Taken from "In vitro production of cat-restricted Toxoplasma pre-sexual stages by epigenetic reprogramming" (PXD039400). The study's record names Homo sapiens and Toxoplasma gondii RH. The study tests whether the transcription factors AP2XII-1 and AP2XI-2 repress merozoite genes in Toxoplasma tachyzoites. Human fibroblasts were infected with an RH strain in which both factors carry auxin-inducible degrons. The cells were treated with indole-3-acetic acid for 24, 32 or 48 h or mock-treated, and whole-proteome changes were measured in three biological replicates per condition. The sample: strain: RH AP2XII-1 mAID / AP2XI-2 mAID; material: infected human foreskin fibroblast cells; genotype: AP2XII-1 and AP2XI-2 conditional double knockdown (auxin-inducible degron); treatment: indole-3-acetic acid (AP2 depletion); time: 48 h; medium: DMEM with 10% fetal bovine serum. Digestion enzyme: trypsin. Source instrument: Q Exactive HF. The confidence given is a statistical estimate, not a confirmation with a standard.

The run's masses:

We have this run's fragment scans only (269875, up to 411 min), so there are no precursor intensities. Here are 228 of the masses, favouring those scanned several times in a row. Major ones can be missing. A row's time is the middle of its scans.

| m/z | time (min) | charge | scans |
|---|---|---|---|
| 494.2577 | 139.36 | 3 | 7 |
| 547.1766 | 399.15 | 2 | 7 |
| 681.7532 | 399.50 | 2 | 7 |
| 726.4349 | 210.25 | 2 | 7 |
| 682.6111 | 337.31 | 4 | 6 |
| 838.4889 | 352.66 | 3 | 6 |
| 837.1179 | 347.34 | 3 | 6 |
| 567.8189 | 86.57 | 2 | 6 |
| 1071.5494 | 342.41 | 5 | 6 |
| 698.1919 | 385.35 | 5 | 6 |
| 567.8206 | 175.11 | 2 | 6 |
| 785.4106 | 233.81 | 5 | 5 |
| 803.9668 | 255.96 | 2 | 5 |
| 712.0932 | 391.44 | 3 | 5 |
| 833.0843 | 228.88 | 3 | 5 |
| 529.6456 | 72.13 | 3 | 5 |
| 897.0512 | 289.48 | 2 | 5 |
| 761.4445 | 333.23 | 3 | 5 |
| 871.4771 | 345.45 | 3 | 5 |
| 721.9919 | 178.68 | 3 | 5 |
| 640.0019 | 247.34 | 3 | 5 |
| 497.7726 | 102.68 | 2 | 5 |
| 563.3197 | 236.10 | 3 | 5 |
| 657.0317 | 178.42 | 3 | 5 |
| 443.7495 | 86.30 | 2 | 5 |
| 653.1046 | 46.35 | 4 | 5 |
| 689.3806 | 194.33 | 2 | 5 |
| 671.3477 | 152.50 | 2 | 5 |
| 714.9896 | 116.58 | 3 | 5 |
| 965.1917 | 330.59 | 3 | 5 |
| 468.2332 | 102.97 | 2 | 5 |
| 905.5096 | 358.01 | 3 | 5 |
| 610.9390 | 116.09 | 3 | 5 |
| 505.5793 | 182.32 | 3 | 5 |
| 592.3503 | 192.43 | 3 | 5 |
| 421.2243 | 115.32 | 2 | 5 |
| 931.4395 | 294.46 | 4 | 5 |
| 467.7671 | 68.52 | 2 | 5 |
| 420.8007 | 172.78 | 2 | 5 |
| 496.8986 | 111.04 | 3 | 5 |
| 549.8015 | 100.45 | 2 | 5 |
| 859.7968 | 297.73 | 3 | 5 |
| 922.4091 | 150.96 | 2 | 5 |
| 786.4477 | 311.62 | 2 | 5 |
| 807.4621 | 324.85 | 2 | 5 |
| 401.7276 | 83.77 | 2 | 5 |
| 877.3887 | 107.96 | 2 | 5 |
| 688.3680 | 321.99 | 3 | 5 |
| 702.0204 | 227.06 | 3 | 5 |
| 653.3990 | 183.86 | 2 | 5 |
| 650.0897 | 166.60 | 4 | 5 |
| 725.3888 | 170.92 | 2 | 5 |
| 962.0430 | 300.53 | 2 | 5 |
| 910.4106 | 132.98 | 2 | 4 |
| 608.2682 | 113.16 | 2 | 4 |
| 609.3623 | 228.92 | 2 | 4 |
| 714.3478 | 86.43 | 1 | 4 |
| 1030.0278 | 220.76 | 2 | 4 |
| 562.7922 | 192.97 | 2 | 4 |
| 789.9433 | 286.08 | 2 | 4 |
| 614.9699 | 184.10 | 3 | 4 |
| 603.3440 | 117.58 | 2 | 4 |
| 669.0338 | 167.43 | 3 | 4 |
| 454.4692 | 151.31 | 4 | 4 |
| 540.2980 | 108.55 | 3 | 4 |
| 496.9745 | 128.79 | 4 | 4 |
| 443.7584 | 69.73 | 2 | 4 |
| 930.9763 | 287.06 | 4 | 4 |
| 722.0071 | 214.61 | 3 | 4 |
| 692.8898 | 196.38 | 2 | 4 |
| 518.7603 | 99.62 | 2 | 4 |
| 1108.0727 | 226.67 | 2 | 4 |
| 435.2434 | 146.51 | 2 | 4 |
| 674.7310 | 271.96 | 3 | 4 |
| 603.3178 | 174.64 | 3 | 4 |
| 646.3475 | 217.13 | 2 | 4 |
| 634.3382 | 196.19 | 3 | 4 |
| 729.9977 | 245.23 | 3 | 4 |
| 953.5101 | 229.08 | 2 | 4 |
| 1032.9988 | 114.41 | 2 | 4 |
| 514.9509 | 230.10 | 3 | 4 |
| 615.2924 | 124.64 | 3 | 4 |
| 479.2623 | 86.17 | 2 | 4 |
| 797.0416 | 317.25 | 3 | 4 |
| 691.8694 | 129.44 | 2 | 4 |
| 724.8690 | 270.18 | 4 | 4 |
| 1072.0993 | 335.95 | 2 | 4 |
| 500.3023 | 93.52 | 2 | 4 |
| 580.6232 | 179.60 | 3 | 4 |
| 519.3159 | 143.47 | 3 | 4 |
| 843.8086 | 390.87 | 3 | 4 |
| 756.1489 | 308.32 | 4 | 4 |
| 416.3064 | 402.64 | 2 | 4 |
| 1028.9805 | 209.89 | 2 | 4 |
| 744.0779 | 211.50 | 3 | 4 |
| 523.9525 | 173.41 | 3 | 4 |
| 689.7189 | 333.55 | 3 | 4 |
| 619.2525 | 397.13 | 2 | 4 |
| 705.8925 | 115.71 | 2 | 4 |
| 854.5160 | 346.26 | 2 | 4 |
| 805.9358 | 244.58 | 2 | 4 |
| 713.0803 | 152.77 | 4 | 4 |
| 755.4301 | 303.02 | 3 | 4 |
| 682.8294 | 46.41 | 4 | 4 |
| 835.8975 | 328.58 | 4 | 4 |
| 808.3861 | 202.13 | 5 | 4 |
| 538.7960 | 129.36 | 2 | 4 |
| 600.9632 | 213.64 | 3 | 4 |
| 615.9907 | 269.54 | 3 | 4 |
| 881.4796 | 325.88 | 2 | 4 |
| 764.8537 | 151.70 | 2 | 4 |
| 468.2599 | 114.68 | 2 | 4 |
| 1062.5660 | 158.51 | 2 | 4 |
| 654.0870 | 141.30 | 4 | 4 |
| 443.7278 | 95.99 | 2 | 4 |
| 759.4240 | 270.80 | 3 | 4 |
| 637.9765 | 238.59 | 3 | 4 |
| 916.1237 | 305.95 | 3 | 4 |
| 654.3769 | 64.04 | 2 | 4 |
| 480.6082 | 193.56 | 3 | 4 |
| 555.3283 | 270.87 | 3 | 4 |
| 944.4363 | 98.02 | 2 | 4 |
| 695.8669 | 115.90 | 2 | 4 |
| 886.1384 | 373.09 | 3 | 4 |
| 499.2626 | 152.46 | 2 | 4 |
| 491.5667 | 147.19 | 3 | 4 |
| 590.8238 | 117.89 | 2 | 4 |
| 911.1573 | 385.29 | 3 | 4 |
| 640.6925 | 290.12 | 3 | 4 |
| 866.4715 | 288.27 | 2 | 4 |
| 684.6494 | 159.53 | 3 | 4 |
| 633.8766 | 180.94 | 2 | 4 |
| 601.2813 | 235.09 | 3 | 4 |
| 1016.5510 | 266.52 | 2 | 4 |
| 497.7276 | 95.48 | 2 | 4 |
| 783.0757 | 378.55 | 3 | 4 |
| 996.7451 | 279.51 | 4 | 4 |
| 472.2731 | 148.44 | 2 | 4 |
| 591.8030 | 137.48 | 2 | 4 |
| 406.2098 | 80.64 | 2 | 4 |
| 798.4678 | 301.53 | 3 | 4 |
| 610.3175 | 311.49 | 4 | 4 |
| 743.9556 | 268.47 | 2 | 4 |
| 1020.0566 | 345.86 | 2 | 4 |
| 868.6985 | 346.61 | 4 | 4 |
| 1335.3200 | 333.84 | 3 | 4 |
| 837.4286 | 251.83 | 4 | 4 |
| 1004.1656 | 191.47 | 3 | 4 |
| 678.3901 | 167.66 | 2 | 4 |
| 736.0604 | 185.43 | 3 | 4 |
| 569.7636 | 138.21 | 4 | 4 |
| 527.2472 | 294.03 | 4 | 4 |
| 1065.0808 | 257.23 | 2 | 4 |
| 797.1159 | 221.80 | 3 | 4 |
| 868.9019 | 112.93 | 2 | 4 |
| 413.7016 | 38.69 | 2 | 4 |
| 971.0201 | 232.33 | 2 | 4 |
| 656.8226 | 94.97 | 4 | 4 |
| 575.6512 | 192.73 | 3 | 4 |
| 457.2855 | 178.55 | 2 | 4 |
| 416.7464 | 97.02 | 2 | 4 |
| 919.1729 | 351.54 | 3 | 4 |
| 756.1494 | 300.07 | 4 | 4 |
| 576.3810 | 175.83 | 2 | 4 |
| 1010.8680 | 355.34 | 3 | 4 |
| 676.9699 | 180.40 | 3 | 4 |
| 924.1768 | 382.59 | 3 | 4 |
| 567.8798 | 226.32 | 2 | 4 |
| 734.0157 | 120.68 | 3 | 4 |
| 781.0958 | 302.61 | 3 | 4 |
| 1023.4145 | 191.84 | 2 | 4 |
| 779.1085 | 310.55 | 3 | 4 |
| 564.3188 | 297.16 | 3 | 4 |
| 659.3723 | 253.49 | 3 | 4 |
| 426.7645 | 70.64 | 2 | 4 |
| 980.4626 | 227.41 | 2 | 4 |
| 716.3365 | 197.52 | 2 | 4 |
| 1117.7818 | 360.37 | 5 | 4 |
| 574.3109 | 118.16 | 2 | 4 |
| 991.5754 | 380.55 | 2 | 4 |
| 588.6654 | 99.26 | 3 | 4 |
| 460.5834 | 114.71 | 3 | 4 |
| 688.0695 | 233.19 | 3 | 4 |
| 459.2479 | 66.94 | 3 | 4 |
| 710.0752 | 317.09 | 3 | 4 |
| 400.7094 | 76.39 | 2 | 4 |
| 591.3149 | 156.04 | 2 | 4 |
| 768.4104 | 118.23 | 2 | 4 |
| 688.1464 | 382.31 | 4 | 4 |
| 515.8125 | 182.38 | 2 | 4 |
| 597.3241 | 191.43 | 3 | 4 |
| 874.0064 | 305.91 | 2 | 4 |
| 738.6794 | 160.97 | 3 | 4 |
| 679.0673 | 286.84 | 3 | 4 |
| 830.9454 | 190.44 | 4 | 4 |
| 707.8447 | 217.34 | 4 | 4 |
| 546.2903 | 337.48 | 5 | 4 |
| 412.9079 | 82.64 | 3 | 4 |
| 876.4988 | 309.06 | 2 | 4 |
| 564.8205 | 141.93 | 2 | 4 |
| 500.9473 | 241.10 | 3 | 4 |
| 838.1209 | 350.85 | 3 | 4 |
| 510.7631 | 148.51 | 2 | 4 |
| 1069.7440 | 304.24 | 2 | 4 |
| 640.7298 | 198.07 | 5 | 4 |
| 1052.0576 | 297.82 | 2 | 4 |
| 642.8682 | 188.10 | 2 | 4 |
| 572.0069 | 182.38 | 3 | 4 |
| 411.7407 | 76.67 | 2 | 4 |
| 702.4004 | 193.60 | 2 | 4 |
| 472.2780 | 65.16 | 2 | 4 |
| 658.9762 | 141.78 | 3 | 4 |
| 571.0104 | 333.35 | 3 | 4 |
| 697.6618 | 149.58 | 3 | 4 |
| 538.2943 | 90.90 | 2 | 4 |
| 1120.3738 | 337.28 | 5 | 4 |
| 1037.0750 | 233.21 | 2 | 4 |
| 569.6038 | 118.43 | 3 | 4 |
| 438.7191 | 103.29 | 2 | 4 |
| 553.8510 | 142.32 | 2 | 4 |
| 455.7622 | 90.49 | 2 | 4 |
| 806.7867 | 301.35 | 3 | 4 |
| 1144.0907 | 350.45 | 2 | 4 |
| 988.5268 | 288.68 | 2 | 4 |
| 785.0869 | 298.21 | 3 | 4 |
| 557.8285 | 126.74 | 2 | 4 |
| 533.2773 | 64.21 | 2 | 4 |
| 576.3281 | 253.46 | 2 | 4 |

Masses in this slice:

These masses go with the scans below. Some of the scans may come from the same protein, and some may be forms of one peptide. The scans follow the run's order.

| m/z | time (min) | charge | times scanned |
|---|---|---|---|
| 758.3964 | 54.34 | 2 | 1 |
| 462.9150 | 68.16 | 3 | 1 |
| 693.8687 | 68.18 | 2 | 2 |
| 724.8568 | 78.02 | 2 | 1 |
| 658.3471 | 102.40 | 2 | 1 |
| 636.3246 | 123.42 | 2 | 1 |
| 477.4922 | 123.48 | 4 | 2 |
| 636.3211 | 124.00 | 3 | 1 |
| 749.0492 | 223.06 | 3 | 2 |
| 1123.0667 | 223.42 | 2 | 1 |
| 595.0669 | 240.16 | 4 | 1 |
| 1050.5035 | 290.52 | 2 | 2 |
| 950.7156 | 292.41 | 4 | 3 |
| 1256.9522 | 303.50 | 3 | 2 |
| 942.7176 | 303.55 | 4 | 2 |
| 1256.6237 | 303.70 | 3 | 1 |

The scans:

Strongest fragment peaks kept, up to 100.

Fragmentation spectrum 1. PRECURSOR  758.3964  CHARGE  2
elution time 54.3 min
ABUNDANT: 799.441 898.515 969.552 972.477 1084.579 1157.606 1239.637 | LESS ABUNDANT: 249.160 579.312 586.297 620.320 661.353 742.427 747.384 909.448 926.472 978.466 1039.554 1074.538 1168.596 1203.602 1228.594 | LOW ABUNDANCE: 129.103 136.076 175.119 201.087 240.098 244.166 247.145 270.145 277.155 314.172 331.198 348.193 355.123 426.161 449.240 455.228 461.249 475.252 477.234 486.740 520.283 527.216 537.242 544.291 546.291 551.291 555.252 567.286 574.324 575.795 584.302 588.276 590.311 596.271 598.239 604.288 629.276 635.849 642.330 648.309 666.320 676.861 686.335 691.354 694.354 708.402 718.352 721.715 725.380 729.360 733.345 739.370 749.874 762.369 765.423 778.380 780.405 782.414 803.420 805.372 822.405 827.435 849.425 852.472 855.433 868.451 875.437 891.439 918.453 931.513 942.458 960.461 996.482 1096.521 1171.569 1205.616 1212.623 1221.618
Call: YIAELQHSVGSSPK (confidence 99%)
Assignments:
  1239.637 y12
  1039.554 y10
  926.472 y9
  909.448 y9-17
  661.353 y7
  1168.596 y11
  249.160 a2
  620.320 y12(2+)
  1221.618 y12-18
  749.874 prec-17(2+)
  780.405 y8-18
  574.324 y6
  475.252 y5
  277.155 b2
  244.166 y2
  477.234 b4
  676.861 y13(2+)
  136.076 imm Y
  348.193 b3
  855.433 b7
  331.198 y3
  449.240 a4
  314.172 y3-17
  129.103 y1-18
  455.228 y9-17(2+)
  575.795 y11-18(2+)
  520.283 y10(2+)
Probable second peptide in the scan: TAEQDAVGPALQASR [z=2] - y1 175.119, y4 461.249, y7 742.427, y8 799.441, y9 898.515, y10 969.552, y11 1084.579

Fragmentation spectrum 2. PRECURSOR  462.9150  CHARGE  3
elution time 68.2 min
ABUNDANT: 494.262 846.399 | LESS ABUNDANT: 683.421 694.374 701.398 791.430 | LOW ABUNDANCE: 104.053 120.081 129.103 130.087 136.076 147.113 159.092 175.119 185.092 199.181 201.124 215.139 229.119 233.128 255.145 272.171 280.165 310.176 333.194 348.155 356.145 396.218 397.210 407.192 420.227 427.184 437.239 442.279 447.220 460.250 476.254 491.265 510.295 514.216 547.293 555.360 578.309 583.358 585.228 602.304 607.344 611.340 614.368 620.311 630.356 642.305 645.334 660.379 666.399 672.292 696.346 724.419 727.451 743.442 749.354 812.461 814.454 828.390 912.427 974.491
Call: IDLAKPEEASWK (confidence 99%)
Assignments:
  846.399 y7
  201.124 a2
  129.103 y1-18
  749.354 y6
  974.491 y8
  491.265 y4
  229.119 b2
  828.390 y7-18
  620.311 y5
  427.184 int PEEA
  420.227 y3
  333.194 y2
  356.145 int PEE
  159.092 imm W
  147.113 y1
  514.216 int PEEAS
  602.304 y5-18
  130.087 y1-17

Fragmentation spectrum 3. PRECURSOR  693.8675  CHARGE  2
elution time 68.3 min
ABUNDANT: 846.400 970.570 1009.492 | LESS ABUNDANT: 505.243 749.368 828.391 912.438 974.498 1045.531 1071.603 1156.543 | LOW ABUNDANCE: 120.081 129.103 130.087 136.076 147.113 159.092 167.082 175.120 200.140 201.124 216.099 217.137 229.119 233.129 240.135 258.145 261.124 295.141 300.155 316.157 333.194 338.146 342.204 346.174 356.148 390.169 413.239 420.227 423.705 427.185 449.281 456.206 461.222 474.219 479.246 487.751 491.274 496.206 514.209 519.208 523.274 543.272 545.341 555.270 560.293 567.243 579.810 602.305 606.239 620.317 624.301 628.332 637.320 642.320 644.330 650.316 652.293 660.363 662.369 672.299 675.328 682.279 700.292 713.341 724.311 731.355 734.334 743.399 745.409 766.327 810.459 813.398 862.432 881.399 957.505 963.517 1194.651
The same neutral mass as scan 2, at another charge and at about the same time. The peaks in common include scan 2's b2, y1, y2, y3, y7 and y8.
Call: IDLAKPEEASWK (confidence 99%)
Assignments:
  846.400 y7
  974.498 y8
  1045.531 y9
  828.391 y7-18
  229.119 b2
  201.124 a2
  342.204 b3
  129.103 y1-18
  637.320 y11(2+)
  356.148 int PEE
  579.810 y10(2+)
  420.227 y3
  427.185 int PEEA
  700.292 int PEEASW
  333.194 y2
  147.113 y1
  487.751 y8(2+)
  300.155 int DLA
  159.092 imm W
  413.239 b4
  130.087 y1-17
  523.274 y9(2+)
  423.705 y7(2+)

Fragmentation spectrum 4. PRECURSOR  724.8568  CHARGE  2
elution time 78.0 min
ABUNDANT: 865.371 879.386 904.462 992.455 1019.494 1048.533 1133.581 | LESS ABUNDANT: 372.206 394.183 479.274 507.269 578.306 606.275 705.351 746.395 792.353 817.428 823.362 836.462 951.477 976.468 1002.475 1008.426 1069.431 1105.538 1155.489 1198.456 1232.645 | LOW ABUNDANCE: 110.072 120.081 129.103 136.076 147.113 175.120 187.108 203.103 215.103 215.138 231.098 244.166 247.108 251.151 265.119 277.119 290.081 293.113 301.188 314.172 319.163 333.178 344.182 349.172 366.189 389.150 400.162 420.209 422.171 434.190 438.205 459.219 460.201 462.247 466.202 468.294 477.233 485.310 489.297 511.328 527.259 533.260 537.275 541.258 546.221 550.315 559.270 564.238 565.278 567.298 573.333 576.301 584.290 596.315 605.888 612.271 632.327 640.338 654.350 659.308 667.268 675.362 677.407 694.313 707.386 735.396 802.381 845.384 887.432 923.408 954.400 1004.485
Call: TELLSSADVVDGDK (confidence 90%)
Assignments:
  992.455 y10
  1105.538 y11
  231.098 b2
  533.260 y5
  344.182 b3
  632.327 y6
  434.190 y4
  129.103 y1-18
  203.103 a2
  147.113 y1
  319.163 y3
Probable second peptide in the scan: DVVLDSAAADKWR [z=2] - y1 175.120, b2 215.103, b3 314.172, y3 489.297, y5 675.362, y6 746.395, y7 817.428, y8 904.462, y9 1019.494

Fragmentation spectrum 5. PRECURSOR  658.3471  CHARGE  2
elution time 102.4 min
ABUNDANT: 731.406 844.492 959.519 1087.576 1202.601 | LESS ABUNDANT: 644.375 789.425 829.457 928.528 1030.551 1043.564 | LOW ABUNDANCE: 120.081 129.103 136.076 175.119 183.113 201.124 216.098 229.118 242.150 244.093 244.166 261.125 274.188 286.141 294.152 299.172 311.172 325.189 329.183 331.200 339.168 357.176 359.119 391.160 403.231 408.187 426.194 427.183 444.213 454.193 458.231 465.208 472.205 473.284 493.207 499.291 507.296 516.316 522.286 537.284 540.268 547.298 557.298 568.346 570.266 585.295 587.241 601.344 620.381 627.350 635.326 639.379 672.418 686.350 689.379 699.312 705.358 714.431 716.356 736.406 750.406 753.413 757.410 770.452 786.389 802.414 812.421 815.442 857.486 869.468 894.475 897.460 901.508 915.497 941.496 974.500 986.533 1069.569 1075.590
Call: LDGADLSQLEVR (confidence 99%)
Assignments:
  959.519 y8
  1087.576 y10
  731.406 y6
  1202.601 y11
  844.492 y7
  1030.551 y9
  644.375 y5
  516.316 y4
  286.141 b3
  472.205 b5
  274.188 y2
  229.118 b2
  175.119 y1
  1069.569 y10-18
  244.093 int DGA
  359.119 int DGAD
  201.124 a2
  403.231 y3
  627.350 y5-17
  329.183 a4
  444.213 a5
  454.193 b5-18
  557.298 a6
  242.150 int QL
  357.176 b4
  216.098 int SQ
  499.291 y4-17
  585.295 b6
  339.168 b4-18

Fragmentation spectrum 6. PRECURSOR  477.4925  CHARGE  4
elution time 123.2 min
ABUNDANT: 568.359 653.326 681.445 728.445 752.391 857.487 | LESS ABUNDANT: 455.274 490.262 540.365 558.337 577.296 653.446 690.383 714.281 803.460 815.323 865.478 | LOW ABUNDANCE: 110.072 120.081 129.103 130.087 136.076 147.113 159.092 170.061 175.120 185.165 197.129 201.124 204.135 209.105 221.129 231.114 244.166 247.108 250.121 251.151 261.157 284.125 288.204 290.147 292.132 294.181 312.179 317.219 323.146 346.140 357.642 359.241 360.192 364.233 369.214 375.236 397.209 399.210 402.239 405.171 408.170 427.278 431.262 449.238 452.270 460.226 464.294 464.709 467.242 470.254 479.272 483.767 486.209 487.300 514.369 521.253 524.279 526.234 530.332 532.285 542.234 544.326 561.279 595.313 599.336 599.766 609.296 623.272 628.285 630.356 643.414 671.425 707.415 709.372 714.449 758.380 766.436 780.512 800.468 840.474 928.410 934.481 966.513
Call: GHQYPAVLLLTGDHDDR (confidence 90%)
Assignments:
  490.262 b9(2+)
  815.323 y7
  714.281 y6
  928.410 y8
  175.120 y1
  542.234 y4
  486.209 b4
  136.076 imm Y
  408.170 y7(2+)
  323.146 b3
  290.147 y2
  110.072 imm H
  464.709 y8(2+)
  521.253 y9(2+)
  405.171 y3
  292.132 b5(2+)
  357.642 y6(2+)
Probable second peptide in the scan: RAVGALLVYDVTR [z=3] - y3 375.236, b5 455.274, b6 568.359, y5 653.326, y6 752.391, b8 780.512, y7 865.478

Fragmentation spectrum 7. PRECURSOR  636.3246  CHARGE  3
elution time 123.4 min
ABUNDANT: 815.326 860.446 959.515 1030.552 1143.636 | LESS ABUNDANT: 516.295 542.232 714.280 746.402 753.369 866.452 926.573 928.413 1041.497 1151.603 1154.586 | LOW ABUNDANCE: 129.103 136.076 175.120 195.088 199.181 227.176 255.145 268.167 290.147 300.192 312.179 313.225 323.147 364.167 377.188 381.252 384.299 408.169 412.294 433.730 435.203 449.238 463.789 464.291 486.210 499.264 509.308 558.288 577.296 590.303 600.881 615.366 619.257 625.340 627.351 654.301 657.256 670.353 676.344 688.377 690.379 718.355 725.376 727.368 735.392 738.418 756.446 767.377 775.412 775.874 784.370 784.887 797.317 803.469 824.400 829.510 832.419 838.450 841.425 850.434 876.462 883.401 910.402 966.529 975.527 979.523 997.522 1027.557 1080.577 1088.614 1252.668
The same neutral mass as scan 6, in a different charge state and at about the same time. Shared peaks include scan 6's b4, y1, y2, y4, y6, y7, y7(2+) and y8.
Call: GHQYPAVLLLTGDHDDR (confidence 90%)
Assignments:
  815.326 y7
  928.413 y8
  1041.497 y9
  753.369 b7
  866.452 b8
  1154.586 y10
  542.232 y4
  714.280 y6
  654.301 b6
  486.210 b4
  323.147 b3
  290.147 y2
  175.120 y1
  725.376 a7
  797.317 y7-18
  195.088 b2
  910.402 y8-18
  657.256 y5
  136.076 imm Y
  408.169 y7(2+)
  433.730 b8(2+)
  381.252 int PAVL
  268.167 int PAV
  377.188 b7(2+)
Probable second peptide in the scan: KLAVNMVPFPR [z=2] - b3 313.225, b4 412.294, y4 516.295, y5 615.366, y6 746.402, b7 756.446, y7 860.446, y8 959.515, y9 1030.552, y10 1143.636

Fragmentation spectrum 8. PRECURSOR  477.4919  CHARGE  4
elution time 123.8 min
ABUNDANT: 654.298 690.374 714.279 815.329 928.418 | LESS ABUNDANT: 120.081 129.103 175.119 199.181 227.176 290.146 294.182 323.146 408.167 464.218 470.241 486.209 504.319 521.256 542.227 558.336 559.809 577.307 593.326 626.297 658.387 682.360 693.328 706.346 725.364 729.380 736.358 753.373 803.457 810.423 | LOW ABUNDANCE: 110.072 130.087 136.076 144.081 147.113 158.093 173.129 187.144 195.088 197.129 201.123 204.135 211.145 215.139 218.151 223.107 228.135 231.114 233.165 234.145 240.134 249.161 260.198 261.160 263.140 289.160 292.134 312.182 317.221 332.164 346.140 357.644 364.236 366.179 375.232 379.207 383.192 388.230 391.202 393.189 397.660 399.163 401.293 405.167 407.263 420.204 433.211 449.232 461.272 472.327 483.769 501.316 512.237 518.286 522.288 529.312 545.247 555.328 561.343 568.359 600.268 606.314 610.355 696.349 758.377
Same precursor as scan 6. Recurring here: that scan's y3, y4, y6, y6(2+), y7, y7(2+), y8 and y9(2+).
Call: GHQYPAVLLLTGDHDDR (confidence 99%)
Assignments:
  815.329 y7
  714.279 y6
  928.418 y8
  654.298 b6
  486.209 b4
  753.373 b7
  408.167 y7(2+)
  199.181 int LL-28
  542.227 y4
  175.119 y1
  323.146 b3
  227.176 int LL
  521.256 y9(2+)
  290.146 y2
  136.076 imm Y
  357.644 y6(2+)
  110.072 imm H
  215.139 int LT
  399.163 y7-18(2+)
  195.088 b2
  405.167 y3
  292.134 b5(2+)
  197.129 int LT-18
  187.144 int LT-28
  158.093 y1-17

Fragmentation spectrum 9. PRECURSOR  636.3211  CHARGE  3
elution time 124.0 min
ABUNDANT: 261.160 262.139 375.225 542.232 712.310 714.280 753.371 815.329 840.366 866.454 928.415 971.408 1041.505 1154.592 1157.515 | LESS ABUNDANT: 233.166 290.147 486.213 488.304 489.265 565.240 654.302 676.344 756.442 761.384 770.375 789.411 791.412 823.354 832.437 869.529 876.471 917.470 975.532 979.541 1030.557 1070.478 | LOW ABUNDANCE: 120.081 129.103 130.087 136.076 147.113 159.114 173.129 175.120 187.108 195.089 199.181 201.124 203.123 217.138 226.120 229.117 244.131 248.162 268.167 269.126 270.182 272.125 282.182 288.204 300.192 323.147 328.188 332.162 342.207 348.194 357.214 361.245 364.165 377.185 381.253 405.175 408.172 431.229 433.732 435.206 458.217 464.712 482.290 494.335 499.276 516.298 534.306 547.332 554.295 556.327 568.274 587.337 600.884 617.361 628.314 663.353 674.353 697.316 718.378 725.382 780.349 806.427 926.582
Same neutral mass as scan 6, in a different charge state. Recurring here: scan 6's y2, y3, y4, y6, y7, y7(2+), y8 and y8(2+).
Call: GHQYPAVLLLTGDHDDR (confidence 99%)
Assignments:
  928.415 y8
  815.329 y7
  753.371 b7
  866.454 b8
  1041.505 y9
  1154.592 y10
  542.232 y4
  714.280 y6
  654.302 b6
  979.541 b9
  486.213 b4
  290.147 y2
  175.120 y1
  323.147 b3
  377.185 b7(2+)
  408.172 y7(2+)
  674.353 b13-18(2+)
  195.089 b2
  136.076 imm Y
  268.167 int PAV
  464.712 y8(2+)
  458.217 a4
  405.175 y3
  381.253 int PAVL
  494.335 int PAVLL
  433.732 b8(2+)
  431.229 int YPAV
  332.162 int YPA

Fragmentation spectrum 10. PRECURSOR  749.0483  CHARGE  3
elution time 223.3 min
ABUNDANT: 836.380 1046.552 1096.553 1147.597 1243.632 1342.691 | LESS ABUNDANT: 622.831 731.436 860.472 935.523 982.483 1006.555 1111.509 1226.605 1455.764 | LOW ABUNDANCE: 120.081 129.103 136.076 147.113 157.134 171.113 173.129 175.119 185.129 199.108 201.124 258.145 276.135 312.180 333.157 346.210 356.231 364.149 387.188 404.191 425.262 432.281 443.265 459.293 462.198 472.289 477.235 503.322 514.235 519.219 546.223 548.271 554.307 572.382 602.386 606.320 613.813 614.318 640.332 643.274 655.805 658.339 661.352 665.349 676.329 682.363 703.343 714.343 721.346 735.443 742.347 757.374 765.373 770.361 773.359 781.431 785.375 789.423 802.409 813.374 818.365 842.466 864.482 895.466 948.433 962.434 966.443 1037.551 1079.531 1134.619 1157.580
Call: KQVSYDDFQQAAEYLIAQK (confidence 99%)
Assignments:
  836.380 b7
  622.831 y11-18(2+)
  935.523 y8
  1006.555 y9
  1111.509 b9
  864.482 y7
  735.443 y6
  1134.619 y10
  721.346 b6
  346.210 y3
  572.382 y5
  459.293 y4
  120.081 imm F
  606.320 b5
  818.365 b7-18
  356.231 b3
  477.235 int AEYL
  703.343 b6-18
  364.149 int AEY
  136.076 imm Y
  129.103 y1-18
  404.191 int FQQ
  147.113 y1
  258.145 y2-17
  443.265 b4
  655.805 b11(2+)
  519.219 int DFQQ
Probable second peptide in the scan: SLADAGFQIVFNSNVQELHR [z=3] - y1 175.119, b2 201.124, y2 312.180, b4 387.188, y3 425.262, y4 554.307, y5 682.363, y6 781.431, y9 1096.553, y11 1342.691

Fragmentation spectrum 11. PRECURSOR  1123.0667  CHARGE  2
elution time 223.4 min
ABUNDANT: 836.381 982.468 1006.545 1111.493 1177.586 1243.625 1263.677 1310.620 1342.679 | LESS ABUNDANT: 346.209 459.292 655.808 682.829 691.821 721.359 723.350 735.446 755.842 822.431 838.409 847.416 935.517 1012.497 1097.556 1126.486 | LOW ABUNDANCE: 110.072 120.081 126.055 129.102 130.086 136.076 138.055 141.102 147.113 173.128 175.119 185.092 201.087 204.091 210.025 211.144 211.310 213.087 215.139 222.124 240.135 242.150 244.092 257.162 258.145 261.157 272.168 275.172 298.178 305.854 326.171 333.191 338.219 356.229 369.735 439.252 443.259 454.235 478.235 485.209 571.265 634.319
The same neutral mass as scan 10, at another charge and at about the same time. The peaks in common include that scan's b9, b11(2+), y1, y3, y4, y6, y8 and y9.
Call: KQVSYDDFQQAAEYLIAQK (confidence 99%)
Assignments:
  1006.545 y9
  1111.493 b9
  836.381 b7
  1310.620 b11
  346.209 y3
  755.842 b13(2+)
  935.517 y8
  721.359 b6
  735.446 y6
  655.808 b11(2+)
  459.292 y4
  443.259 b4
  240.135 b2-17
  258.145 y2-17
  129.102 y1-18
  356.229 b3
  257.162 b2
  275.172 y2
  136.076 imm Y
  338.219 b3-18
  147.113 y1
  120.081 imm F
  201.087 int AE
  130.086 y1-17

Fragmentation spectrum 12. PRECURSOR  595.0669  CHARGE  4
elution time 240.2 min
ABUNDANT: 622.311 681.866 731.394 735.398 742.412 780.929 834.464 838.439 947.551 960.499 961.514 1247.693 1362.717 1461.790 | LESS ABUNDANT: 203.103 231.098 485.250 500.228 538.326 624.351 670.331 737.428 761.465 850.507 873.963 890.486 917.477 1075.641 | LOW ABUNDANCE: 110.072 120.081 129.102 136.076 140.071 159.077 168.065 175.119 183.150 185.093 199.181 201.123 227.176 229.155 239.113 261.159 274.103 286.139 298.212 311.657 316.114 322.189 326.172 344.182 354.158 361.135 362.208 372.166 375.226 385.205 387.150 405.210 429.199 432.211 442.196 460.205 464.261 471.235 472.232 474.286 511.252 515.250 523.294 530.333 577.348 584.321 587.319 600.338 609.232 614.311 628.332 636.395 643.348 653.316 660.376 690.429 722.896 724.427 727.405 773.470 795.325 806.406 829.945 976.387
Against scan 4, the neutral mass is about 928.54 Da heavier. Recurring here: that scan's b2 and b3. Shifted by that mass: scan 4's y1 to 1075.641 (y8 here), y3 to 1247.693 (y10 here), y4 to 1362.717 (y11 here), y5 to 1461.790 (y12 here).
Call: TELLSSADVVDGDKLVLHYFR (confidence 99%)
Assignments:
  947.551 y7
  1362.717 y11
  735.398 y5
  834.464 y6
  1461.790 y12
  731.394 y12(2+)
  838.439 y14(2+)
  1247.693 y10
  681.866 y11(2+)
  622.311 y4
  780.929 y13(2+)
  1075.641 y8
  873.963 y15(2+)
  917.477 y16(2+)
  624.351 y10(2+)
  231.098 b2
  485.250 y3
  538.326 y8(2+)
  203.103 a2
  199.181 int LL-28
  344.182 b3
  227.176 int LL
  361.135 int SSAD
  136.076 imm Y
  274.103 int SAD
  322.189 y2
  175.119 y1
  429.199 int DVVD
  587.319 y9-17(2+)
  387.150 int VDGD
  120.081 imm F
  311.657 y4(2+)
  326.172 b3-18
  201.123 int LS
  286.139 int ADV
  159.077 int SA
  110.072 imm H

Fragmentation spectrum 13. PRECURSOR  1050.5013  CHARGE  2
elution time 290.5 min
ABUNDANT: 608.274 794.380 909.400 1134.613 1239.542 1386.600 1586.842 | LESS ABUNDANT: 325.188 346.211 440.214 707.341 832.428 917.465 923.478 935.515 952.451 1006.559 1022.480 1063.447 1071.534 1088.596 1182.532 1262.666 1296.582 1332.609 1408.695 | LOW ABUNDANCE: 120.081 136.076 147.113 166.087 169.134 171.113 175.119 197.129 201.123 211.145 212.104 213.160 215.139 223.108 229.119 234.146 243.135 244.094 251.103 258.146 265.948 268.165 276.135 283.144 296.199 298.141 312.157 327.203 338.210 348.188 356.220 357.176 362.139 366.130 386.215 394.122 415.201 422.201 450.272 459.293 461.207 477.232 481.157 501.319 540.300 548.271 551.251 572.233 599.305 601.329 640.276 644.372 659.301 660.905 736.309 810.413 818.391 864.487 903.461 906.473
Against scan 11, this peptide measures about 145.13 Da lighter. Recurring here: that scan's y1, y3, y4, y8 and y9.
Call: [Gln->pyro-Glu]-QVSYDDFQQAAEYLIAQK (confidence 90%)
Assignments:
  1134.613 y10
  935.515 y8
  1262.666 y11
  1006.559 y9
  346.211 y3
  864.487 y7
  459.293 y4
  136.076 imm Y
  120.081 imm F
  461.207 b4
  298.141 b3
  147.113 y1
  258.146 y2-17

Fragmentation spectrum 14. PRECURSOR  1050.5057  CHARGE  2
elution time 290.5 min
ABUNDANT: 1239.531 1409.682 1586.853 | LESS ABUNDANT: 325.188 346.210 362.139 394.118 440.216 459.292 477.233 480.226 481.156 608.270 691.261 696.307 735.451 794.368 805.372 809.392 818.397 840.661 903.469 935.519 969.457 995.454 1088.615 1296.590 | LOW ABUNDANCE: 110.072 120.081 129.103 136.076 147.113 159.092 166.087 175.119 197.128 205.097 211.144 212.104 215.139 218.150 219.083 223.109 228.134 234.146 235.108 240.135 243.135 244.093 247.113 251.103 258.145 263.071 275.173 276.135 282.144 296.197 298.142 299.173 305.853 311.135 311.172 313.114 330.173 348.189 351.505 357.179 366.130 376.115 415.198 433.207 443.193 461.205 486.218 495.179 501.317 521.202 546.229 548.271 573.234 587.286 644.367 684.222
The same precursor as scan 13 and at about the same time. The peaks in common include that scan's b3, b4, y1, y3, y4 and y8.
Call: [Gln->pyro-Glu]-QVSYDDFQQAAEYLIAQK (confidence 90%)
Assignments:
  935.519 y8
  346.210 y3
  691.261 b6
  459.292 y4
  735.451 y6
  136.076 imm Y
  433.207 a4
  298.142 b3
  461.205 b4
  120.081 imm F
  443.193 b4-18
  258.145 y2-17
  147.113 y1
  275.173 y2
  129.103 y1-18

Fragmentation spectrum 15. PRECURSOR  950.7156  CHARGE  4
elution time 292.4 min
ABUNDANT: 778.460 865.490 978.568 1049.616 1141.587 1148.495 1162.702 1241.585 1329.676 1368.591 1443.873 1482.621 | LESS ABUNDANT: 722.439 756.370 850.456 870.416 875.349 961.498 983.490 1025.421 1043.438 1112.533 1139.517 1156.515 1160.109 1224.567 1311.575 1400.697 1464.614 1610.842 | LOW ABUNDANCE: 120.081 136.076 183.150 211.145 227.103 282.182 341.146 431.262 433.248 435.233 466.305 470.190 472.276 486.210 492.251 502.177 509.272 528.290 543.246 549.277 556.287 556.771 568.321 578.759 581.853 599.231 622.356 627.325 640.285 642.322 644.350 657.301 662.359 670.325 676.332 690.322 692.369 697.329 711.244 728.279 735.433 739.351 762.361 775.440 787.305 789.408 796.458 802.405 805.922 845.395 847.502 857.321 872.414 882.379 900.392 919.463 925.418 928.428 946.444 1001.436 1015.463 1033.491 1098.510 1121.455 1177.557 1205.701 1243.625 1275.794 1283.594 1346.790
Call: FTIGHAW[Dioxidation]TSDYGNPENEEEFPAILAISPLHNIGK (confidence 90%)
Assignments:
  1482.621 b13
  1443.873 y14
  1162.702 y11
  865.490 y8
  1049.616 y10
  1148.495 b10
  978.568 y9
  778.460 y7
  1368.591 b12
  1464.614 b13-18
  1311.575 b11
  722.439 y14(2+)
  946.444 b8
  928.428 b8-18
  1015.463 b9-18
  845.395 b7
  728.279 int PENEEE
  627.325 b6
  568.321 y5
  1275.794 y12
  556.287 b5
  282.182 int PAI
  341.146 int NPE
  470.190 int PENE
  435.233 int SPLH
  502.177 int ENEE
  136.076 imm Y
  227.103 int PE
  433.248 y8(2+)
  528.290 a5
  183.150 int PL-28
  431.262 y4
  120.081 imm F
  599.231 int PENEE
  211.145 int PL
  466.305 int PAILA
  581.853 y11(2+)

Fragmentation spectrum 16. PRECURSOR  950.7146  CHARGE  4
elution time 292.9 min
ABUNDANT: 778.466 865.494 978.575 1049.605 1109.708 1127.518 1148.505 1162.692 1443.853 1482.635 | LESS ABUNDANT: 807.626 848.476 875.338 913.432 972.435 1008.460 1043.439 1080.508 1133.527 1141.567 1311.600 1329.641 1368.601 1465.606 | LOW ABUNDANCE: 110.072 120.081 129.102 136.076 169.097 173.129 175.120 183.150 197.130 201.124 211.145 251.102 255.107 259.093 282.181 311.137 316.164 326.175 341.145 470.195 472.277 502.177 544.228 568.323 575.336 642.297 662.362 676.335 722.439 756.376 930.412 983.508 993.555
Call: FTIGHAW[Dioxidation]TSDYGNPENEEEFPAILAISPLHNIGK (confidence 30%)
Assignments:
  1443.853 y14
  1482.635 b13
  865.494 y8
  1049.605 y10
  1148.505 b10
  1162.692 y11
  978.575 y9
  778.466 y7
  1368.601 b12
  1465.606 b13-17
  848.476 y8-17
  568.323 y5
  722.439 y14(2+)
  575.336 int PLHNI
  136.076 imm Y
  341.145 int NPE
  502.177 int ENEE
  120.081 imm F
  282.181 int PAI
  211.145 int PL
  183.150 int PL-28
  316.164 int FPA
  129.102 y1-18
  169.097 int PA
  201.124 int IS
  173.129 int IS-28
  259.093 int EE
  110.072 imm H

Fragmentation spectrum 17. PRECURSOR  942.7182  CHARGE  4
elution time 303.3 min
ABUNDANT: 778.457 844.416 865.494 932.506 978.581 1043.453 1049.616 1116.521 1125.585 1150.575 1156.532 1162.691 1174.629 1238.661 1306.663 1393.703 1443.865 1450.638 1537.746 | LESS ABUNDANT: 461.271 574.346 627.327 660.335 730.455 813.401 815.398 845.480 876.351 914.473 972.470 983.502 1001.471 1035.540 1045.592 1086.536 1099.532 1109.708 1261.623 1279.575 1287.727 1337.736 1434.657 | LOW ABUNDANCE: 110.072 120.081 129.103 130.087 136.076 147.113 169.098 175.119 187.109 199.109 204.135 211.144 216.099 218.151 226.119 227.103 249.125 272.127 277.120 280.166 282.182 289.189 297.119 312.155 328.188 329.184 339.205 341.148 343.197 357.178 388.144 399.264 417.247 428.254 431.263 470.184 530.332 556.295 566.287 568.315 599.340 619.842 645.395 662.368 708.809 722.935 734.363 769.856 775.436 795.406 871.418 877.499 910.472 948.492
Relative to scan 15, the neutral mass is about 31.99 Da lighter. Recurring here: that scan's y4, y5, y7, y8, y9, y10, y11 and y14. Moved by the same mass: scan 15's b7 to 813.401, b10 to 1116.521, b11 to 1279.575, b13 to 1450.638.
Call: FTIGHAWTSDYGNPENEEEFPAILAISPLHNIGK (confidence 99%)
Assignments:
  1443.865 y14
  1450.638 b13
  1049.616 y10
  865.494 y8
  1162.691 y11
  978.581 y9
  1116.521 b10
  778.457 y7
  1279.575 b11
  813.401 b7
  627.327 b6
  1001.471 b9
  568.315 y5
  556.295 b5
  795.406 b7-18
  120.081 imm F
  136.076 imm Y
  341.148 int NPE
  431.263 y4
  129.103 y1-18
  282.182 int PAI
  147.113 y1
  249.125 b2
  204.135 y2
  187.109 y2-17
  130.087 y1-17
  110.072 imm H

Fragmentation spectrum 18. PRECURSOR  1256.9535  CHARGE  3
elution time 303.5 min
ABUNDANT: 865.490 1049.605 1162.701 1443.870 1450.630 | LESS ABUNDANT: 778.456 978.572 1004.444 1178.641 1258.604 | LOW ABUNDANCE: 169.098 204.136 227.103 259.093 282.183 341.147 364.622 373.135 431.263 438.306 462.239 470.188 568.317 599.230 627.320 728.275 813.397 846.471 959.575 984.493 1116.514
Call: FTIGHAWTSDYGNPENEEEFPAILAISPLHNIGK via the M+1 peak (confidence 80%); FTIGHAWTSDYGNPEN[Deamidated]EEEFPAILAISPLHNIGK (confidence 5%)
The extra dalton could be deamidation or an isotope peak.
Assignments, taking the likeliest candidate:
  1443.870 y14
  1450.630 b13
  1162.701 y11
  1049.605 y10
  865.490 y8
  778.456 y7
  978.572 y9
  728.275 int PENEEE
  1116.514 b10
  813.397 b7
  627.320 b6
  599.230 int PENEE
  470.188 int PENE
  341.147 int NPE
  568.317 y5
  431.263 y4
  282.183 int PAI
  259.093 int EE
  373.135 int ENE
  227.103 int PE
  169.098 int PA
  204.136 y2

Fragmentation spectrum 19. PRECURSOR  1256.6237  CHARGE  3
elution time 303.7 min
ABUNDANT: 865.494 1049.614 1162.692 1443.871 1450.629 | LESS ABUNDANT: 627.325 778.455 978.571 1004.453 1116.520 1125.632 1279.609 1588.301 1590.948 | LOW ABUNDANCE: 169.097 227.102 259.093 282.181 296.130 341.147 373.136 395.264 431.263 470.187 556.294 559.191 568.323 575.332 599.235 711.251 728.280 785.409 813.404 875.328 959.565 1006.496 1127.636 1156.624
The same neutral mass as scan 17, at another charge and at about the same time. Recurring here: scan 17's y4, y5, y7, y8, y9, y10, y11 and y14.
Call: FTIGHAWTSDYGNPENEEEFPAILAISPLHNIGK (confidence 90%)
Assignments:
  1450.629 b13
  1443.871 y14
  1162.692 y11
  1049.614 y10
  865.494 y8
  778.455 y7
  1590.948 y15
  1116.520 b10
  978.571 y9
  627.325 b6
  813.404 b7
  568.323 y5
  599.235 int PENEE
  728.280 int PENEEE
  785.409 a7
  431.263 y4
  556.294 b5
  341.147 int NPE
  575.332 int PLHNI
  282.181 int PAI
  395.264 int PAIL
  470.187 int PENE
  373.136 int ENE
  169.097 int PA
  259.093 int EE
  227.102 int PE

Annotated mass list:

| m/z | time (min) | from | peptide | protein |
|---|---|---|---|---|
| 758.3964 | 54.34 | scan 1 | YIAELQHSVGSSPK | Prolyl endopeptidase (B9QH13) |
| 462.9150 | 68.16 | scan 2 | IDLAKPEEASWK | Prolyl endopeptidase (B9QH13) |
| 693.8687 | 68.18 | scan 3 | IDLAKPEEASWK | Prolyl endopeptidase (B9QH13) |
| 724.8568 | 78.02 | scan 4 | TELLSSADVVDGDK | Prolyl endopeptidase (B9QH13) |
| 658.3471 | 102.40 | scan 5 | LDGADLSQLEVR | Prolyl endopeptidase (B9QH13) |
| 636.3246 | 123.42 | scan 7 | GHQYPAVLLLTGDHDDR | Prolyl endopeptidase (B9QH13) |
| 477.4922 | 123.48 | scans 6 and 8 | GHQYPAVLLLTGDHDDR | Prolyl endopeptidase (B9QH13) |
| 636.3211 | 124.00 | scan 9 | GHQYPAVLLLTGDHDDR | Prolyl endopeptidase (B9QH13) |
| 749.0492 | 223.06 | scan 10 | KQVSYDDFQQAAEYLIAQK | Prolyl endopeptidase (B9QH13) |
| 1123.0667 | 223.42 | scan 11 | KQVSYDDFQQAAEYLIAQK | Prolyl endopeptidase (B9QH13) |
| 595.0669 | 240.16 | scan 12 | TELLSSADVVDGDKLVLHYFR | Prolyl endopeptidase (B9QH13) |
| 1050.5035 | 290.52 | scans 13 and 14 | [Gln->pyro-Glu]-QVSYDDFQQAAEYLIAQK | Prolyl endopeptidase (B9QH13) |
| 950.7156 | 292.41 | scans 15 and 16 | FTIGHAW[Dioxidation]TSDYGNPENEEEFPAILAISPLHNIGK | Prolyl endopeptidase (B9QH13) |
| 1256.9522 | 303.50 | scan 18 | FTIGHAWTSDYGNPENEEEFPAILAISPLHNIGK via the M+1 peak (uncertain) | Prolyl endopeptidase (B9QH13) |
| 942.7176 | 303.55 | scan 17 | FTIGHAWTSDYGNPENEEEFPAILAISPLHNIGK | Prolyl endopeptidase (B9QH13) |
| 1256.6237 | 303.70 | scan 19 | FTIGHAWTSDYGNPENEEEFPAILAISPLHNIGK | Prolyl endopeptidase (B9QH13) |

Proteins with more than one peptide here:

- Scans 1, 2, 3, 4, 5, 6, 7, 8, 9, 10, 11, 12, 13, 14, 15, 17, 18 and 19: 9 peptides of Prolyl endopeptidase (BN1205_033470, B9QH13, Toxoplasma gondii). These scans cover residues 425-436, 443-463, 539-550, 635-653, 701-734, 741-757 and 766-779 of its 825 residues. Scan 16 may belong here too.